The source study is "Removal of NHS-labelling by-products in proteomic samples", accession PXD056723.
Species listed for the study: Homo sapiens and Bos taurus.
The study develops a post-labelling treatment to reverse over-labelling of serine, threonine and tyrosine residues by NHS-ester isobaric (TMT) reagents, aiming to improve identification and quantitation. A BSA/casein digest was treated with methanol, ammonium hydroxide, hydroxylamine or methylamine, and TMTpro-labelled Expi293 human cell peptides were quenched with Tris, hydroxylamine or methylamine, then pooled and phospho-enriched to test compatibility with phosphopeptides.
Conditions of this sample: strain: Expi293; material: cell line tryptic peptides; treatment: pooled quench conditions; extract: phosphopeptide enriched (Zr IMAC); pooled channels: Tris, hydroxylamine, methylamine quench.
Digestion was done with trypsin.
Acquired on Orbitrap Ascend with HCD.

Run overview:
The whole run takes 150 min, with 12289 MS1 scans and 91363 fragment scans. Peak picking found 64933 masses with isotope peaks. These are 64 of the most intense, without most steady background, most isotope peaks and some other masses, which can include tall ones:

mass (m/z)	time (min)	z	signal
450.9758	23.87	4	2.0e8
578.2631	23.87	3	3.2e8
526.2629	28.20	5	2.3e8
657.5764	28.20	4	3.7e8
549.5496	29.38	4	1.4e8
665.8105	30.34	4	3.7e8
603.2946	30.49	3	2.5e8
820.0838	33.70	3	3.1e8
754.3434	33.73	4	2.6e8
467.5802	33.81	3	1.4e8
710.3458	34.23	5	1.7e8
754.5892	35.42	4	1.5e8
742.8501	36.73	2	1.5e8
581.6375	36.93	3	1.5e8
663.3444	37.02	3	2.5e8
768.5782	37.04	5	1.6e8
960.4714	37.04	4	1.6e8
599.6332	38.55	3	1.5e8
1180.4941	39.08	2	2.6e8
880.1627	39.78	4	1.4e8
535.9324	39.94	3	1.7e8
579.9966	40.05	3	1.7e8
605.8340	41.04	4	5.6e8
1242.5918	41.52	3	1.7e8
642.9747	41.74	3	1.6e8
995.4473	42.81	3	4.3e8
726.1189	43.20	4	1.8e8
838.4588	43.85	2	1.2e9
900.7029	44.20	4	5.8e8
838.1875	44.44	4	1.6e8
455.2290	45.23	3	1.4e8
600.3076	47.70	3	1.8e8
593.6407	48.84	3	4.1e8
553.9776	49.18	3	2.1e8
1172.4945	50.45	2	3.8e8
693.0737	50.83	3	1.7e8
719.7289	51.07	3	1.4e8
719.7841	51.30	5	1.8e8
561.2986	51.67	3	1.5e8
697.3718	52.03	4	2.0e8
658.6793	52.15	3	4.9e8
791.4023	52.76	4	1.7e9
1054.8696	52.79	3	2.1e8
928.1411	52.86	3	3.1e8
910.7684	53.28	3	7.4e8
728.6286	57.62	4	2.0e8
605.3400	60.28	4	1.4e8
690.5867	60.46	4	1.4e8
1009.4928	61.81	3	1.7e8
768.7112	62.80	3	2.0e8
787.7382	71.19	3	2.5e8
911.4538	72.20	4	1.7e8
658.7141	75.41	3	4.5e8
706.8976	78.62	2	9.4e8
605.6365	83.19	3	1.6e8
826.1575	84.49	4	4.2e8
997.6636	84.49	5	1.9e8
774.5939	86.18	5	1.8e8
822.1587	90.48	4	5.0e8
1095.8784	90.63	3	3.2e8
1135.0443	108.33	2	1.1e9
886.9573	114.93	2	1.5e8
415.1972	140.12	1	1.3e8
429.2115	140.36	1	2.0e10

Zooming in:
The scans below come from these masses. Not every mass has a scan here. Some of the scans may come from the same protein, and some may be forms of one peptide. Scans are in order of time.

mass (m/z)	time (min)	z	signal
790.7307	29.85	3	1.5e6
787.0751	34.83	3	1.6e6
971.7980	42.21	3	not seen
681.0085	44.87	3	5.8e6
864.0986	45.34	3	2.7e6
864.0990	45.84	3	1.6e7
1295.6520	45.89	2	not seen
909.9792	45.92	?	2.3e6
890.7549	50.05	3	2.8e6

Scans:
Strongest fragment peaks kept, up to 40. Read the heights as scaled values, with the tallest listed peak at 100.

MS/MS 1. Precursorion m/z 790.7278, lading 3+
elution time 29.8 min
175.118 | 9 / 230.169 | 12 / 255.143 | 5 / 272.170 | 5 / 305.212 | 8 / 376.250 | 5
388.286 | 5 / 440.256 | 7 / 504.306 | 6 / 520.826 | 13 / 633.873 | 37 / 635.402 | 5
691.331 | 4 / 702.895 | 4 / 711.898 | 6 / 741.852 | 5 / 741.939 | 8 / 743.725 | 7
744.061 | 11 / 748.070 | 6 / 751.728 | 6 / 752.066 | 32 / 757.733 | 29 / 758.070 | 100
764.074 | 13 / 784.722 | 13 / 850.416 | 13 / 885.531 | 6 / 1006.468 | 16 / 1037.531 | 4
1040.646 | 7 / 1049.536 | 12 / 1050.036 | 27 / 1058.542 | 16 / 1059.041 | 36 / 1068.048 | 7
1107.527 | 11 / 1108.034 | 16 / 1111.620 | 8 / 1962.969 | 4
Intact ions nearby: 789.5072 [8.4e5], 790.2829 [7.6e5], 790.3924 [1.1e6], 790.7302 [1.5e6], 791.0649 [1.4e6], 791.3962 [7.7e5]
Assigned peaks: y(1) at 175.118; y(2) at 272.170; y(4) at 440.256; y(7) at 1040.646; y(7)²⁺ at 520.826; y(9)²⁺ at 633.873; b(1) at 376.250; b(2) at 504.306; b(6) at 850.416; y(2)-NH3 at 255.143; y(11)-H3PO4²⁺ at 711.898; b(8)-H3PO4 at 1006.468; prec-H3PO4³⁺ at 758.070; prec-H2O³⁺ at 784.722; tag ion at 305.212
Likeliest peptide: (+304.21)-AQSGSDSS(+79.97)PEPK(+304.21)APAPR
Reliability: 80%
Runners-up: (+304.21)-AQSGSDS(+79.97)SPEPK(+304.21)APAPR [15%]
Protein: Serine/arginine repetitive matrix protein 2 (SRRM2, Q9UQ35)

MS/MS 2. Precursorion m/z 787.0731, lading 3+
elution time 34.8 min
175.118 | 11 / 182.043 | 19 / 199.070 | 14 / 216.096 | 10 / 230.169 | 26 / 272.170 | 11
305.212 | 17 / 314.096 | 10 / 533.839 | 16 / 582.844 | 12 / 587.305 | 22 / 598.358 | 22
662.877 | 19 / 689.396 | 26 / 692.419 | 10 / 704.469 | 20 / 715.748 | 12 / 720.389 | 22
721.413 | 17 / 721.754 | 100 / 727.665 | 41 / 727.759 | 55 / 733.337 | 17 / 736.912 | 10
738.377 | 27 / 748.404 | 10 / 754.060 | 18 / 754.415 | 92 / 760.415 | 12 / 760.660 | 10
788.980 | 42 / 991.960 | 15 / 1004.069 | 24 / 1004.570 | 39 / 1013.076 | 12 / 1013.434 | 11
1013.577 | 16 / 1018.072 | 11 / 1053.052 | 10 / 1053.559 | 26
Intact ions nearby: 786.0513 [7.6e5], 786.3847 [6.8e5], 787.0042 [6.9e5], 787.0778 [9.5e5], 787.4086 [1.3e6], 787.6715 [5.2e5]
Assigned peaks: y(1) at 175.118; y(2) at 272.170; y(3) at 704.469; y(8)²⁺ at 788.980; prec-H3PO4³⁺ at 754.415; tag ion at 305.212
Likeliest peptide: (+304.21)-S(+79.97)GSS(+79.97)PEVK(+304.21)DK(+304.21)PR
Reliability: 55%
Runners-up: (+304.21)-SGS(+79.97)S(+79.97)PEVK(+304.21)DK(+304.21)PR [25%]; (+304.21)-S(+79.97)GS(+79.97)SPEVK(+304.21)DK(+304.21)PR [10%]
Protein: Serine/arginine repetitive matrix protein 2 (SRRM2, Q9UQ35)

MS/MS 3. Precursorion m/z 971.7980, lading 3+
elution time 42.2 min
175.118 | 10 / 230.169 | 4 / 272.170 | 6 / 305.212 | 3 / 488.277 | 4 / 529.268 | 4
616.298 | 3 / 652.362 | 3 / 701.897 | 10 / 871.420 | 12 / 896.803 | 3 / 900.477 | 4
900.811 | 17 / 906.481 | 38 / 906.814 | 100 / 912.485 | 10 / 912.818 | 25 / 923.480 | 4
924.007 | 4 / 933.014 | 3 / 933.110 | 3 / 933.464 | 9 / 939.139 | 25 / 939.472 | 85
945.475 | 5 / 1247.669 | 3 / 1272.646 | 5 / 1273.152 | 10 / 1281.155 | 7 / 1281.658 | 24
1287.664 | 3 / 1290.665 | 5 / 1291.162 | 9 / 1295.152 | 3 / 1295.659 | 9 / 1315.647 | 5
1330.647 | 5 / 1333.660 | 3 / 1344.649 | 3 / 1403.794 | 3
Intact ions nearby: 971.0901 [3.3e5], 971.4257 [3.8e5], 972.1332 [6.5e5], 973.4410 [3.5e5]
Assigned peaks: y(1) at 175.118; y(4) at 529.268; y(5) at 616.298; y(8) at 871.420; y(9)²⁺ at 652.362; y(10)²⁺ at 701.897; prec-H3PO4³⁺ at 939.139; tag ion at 305.212
Likeliest peptide: (+304.21)-SRSGS(+79.97)S(+79.97)QELDVK(+304.21)PSASPQER
Reliability: 15%
Runners-up: (+304.21)-S(+79.97)RSGSS(+79.97)QELDVK(+304.21)PSASPQER [15%]; (+304.21)-S(+79.97)RSGS(+79.97)SQELDVK(+304.21)PSASPQER [15%]; (+304.21)-SRS(+79.97)GS(+79.97)SQELDVK(+304.21)PSASPQER [15%]; something unlisted [40%]
Protein: Serine/arginine repetitive matrix protein 2 (SRRM2, Q9UQ35), if the peptide is right

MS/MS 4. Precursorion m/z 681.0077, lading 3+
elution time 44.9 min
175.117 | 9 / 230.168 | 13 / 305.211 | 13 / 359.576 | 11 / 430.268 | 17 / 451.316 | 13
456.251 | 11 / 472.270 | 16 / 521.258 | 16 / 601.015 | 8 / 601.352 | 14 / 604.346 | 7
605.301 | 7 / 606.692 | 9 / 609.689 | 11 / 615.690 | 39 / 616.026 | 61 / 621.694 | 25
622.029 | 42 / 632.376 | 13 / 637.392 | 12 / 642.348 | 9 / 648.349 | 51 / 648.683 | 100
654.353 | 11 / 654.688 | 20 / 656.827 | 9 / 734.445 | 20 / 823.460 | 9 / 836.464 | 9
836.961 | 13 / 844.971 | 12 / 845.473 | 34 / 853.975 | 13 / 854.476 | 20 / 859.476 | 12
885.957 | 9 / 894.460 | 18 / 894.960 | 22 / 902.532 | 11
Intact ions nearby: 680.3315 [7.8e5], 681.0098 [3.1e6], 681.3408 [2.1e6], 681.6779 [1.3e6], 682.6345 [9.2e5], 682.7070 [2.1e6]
Assigned peaks: y(1) at 451.316; y(2) at 637.392; y(3) at 734.445; y(5) at 902.532; b(6)-H3PO4²⁺ at 521.258; b(8)-H3PO4²⁺ at 605.301; prec-H3PO4³⁺ at 648.349; prec-H3PO4³⁺ M+1 at 648.683
Likeliest peptide: (+304.21)-S(+79.97)RSRTS(+79.97)PAPWK(+304.21)
Reliability: 30%
Runners-up: (+304.21)-SRS(+79.97)RTS(+79.97)PAPWK(+304.21) [20%]; (+304.21)-SRSRT(+79.97)S(+79.97)PAPWK(+304.21) [10%]; (+304.21)-S(+79.97)RS(+79.97)RTSPAPWK(+304.21) [5%]; something unlisted [35%]
Protein: Serine/arginine repetitive matrix protein 2 (SRRM2, Q9UQ35), if the peptide is right

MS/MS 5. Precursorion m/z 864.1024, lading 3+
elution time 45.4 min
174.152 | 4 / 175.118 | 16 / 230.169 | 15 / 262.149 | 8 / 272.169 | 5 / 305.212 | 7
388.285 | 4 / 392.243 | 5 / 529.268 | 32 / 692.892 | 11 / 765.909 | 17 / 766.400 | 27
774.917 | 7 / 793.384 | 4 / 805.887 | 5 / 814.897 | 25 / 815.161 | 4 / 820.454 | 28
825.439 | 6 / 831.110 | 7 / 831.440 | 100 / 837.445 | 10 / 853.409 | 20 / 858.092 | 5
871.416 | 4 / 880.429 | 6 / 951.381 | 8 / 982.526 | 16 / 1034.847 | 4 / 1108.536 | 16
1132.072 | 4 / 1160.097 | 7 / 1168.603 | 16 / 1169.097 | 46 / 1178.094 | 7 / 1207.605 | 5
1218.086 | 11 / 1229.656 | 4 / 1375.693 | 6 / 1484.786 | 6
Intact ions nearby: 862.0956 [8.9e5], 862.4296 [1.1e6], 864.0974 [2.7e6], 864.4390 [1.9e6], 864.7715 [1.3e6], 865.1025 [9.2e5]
Assigned peaks: y(1) at 175.118; y(4) at 529.268; y(8) at 951.381; b(1) at 392.243; b(6) at 880.429; b(8) at 1108.536; b(9) at 1207.605; b(10)²⁺ at 820.454; y(8)-H3PO4 at 853.409; y(10)-H3PO4²⁺ at 692.892; b(14)-H3PO4²⁺ at 982.526; prec-H3PO4³⁺ at 831.440; prec-H2O³⁺ at 858.092; tag ion at 305.212
Likeliest peptide: (+304.21)-SGSSQELDVK(+304.21)PSAS(+79.97)PQER
Reliability: 85%
Runners-up: (+304.21)-SGSSQELDVK(+304.21)PS(+79.97)ASPQER [5%]
Protein: Serine/arginine repetitive matrix protein 2 (SRRM2, Q9UQ35)

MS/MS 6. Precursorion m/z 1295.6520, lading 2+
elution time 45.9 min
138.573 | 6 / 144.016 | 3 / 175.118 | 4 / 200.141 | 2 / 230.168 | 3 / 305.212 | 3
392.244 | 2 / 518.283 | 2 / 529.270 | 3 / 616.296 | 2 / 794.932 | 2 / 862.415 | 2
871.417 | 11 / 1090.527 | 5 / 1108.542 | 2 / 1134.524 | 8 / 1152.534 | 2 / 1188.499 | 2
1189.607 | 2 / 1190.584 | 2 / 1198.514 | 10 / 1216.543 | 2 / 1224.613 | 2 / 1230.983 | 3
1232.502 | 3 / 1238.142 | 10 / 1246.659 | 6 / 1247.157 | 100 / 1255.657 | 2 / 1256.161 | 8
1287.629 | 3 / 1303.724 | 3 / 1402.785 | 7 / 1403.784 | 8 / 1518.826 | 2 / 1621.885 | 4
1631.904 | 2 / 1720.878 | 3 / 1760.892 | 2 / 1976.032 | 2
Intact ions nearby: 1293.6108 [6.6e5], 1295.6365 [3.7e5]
The same neutral mass as scan 5, in a different charge state. A modification may sit on another residue here, which would move the fragments between the two sites. Recurring here: that scan's b(1), y(1) and y(4).
Assigned peaks: y(1) at 175.118; y(4) at 529.270; y(5) at 616.296; y(8) at 871.417; y(9) at 1303.724; y(10) at 1402.785; b(1) at 392.244; b(8) at 1188.499; b(3)-H3PO4 at 518.283; b(6)-H3PO4 at 862.415; b(8)-H3PO4 at 1090.527; b(9)-H3PO4 at 1189.607; b(10)-H3PO4 at 1621.885; prec-H3PO4²⁺ at 1246.659; tag ion at 305.212; y(10) M+1 at 1403.784
Likeliest peptide: (+304.21)-SGS(+79.97)SQELDVK(+304.21)PSASPQER
Reliability: 70%
Runners-up: (+304.21)-SGSS(+79.97)QELDVK(+304.21)PSASPQER [25%]
Protein: Serine/arginine repetitive matrix protein 2 (SRRM2, Q9UQ35)

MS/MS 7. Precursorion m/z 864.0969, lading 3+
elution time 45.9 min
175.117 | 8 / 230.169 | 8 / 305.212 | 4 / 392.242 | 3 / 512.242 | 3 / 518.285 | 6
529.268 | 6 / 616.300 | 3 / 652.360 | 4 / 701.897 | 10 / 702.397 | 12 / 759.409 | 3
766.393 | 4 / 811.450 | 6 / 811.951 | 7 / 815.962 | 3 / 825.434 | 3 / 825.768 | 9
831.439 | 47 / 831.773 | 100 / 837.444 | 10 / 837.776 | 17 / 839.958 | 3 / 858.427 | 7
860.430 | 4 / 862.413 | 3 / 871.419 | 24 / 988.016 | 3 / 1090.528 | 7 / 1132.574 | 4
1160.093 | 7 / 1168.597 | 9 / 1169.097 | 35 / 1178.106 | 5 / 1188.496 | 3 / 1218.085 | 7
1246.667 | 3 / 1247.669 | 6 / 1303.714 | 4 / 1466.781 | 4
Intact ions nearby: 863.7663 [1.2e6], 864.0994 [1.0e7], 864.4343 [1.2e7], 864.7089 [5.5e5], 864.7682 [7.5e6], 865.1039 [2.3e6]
Same precursor as scan 5. A modification may sit on another residue here, which would move the fragments between the two sites. Shared peaks include scan 5's b(1), y(1) and y(4).
Assigned peaks: y(1) at 175.117; y(4) at 529.268; y(5) at 616.300; y(8) at 871.419; y(9) at 1303.714; y(9)²⁺ at 652.360; y(10)²⁺ at 701.897; y(11)²⁺ at 759.409; b(1) at 392.242; b(8) at 1188.496; b(10)²⁺ at 860.430; y(4)-NH3 at 512.242; b(3)-H3PO4 at 518.285; b(6)-H3PO4 at 862.413; b(8)-H3PO4 at 1090.528; b(10)-H3PO4²⁺ at 811.450; prec-H3PO4³⁺ at 831.439; prec-NH3³⁺ at 858.427; tag ion at 305.212; y(10)²⁺ M+1 at 702.397; b(10)-H3PO4²⁺ M+1 at 811.951; prec-H3PO4³⁺ M+1 at 831.773
Likeliest peptide: (+304.21)-SGS(+79.97)SQELDVK(+304.21)PSASPQER
Reliability: 90%
Protein: Serine/arginine repetitive matrix protein 2 (SRRM2, Q9UQ35)

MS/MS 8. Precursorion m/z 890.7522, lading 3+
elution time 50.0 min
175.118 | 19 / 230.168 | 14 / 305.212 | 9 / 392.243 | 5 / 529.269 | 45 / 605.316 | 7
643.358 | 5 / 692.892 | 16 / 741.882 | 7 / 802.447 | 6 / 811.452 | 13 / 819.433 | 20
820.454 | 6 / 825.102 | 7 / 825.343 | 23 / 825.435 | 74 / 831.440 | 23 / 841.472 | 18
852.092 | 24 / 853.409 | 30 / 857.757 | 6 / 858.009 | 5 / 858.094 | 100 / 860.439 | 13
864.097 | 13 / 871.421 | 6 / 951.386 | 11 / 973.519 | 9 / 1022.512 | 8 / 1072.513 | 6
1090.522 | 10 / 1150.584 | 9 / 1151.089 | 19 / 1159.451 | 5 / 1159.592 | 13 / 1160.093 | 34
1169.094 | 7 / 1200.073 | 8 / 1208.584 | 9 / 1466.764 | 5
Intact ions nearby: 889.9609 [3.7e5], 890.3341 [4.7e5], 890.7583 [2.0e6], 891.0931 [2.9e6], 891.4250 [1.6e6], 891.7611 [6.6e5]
Assigned peaks: y(1) at 175.118; y(4) at 529.269; y(8) at 951.386; y(10)²⁺ at 741.882; b(1) at 392.243; b(10)²⁺ at 860.439; y(8)-H3PO4 at 853.409; y(9)-H3PO4²⁺ at 643.358; y(10)-H3PO4²⁺ at 692.892; b(4)-H3PO4 at 605.316; b(8)-H3PO4 at 1090.522; b(10)-H3PO4²⁺ at 811.452; b(14)-H3PO4²⁺ at 1022.512; prec-H3PO4³⁺ at 858.094; tag ion at 305.212
Likeliest peptide: (+304.21)-SGS(+79.97)SQELDVK(+304.21)PSAS(+79.97)PQER
Reliability: 40%
Runners-up: (+304.21)-SGSS(+79.97)QELDVK(+304.21)PSAS(+79.97)PQER [40%]; something unlisted [20%]
Protein: Serine/arginine repetitive matrix protein 2 (SRRM2, Q9UQ35), if the peptide is right

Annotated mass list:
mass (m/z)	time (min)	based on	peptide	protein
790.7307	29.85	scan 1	(+304.21)-AQSGSDSS(+79.97)PEPK(+304.21)APAPR (site uncertain)	SRRM2
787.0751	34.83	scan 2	(+304.21)-S(+79.97)GSS(+79.97)PEVK(+304.21)DK(+304.21)PR (site uncertain)	SRRM2
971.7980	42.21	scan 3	(+304.21)-SRSGS(+79.97)S(+79.97)QELDVK(+304.21)PSASPQER (only a guess)	SRRM2, if the peptide is right
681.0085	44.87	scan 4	(+304.21)-S(+79.97)RSRTS(+79.97)PAPWK(+304.21) (only a guess)	SRRM2, if the peptide is right
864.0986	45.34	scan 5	(+304.21)-SGSSQELDVK(+304.21)PSAS(+79.97)PQER (site uncertain)	SRRM2
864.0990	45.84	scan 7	(+304.21)-SGS(+79.97)SQELDVK(+304.21)PSASPQER	SRRM2
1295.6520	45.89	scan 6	(+304.21)-SGS(+79.97)SQELDVK(+304.21)PSASPQER (site uncertain)	SRRM2
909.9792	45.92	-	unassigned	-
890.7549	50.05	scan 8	(+304.21)-SGS(+79.97)SQELDVK(+304.21)PSAS(+79.97)PQER (only a guess)	SRRM2, if the peptide is right

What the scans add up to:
- Scans 1, 2, 5, 6 and 7: 3 peptides of Serine/arginine repetitive matrix protein 2 (SRRM2, Q9UQ35). These scans cover residues 1539-1556, 1598-1609 and 1614-1630 of its 2752 residues. Scans 3, 4 and 8 may belong here too.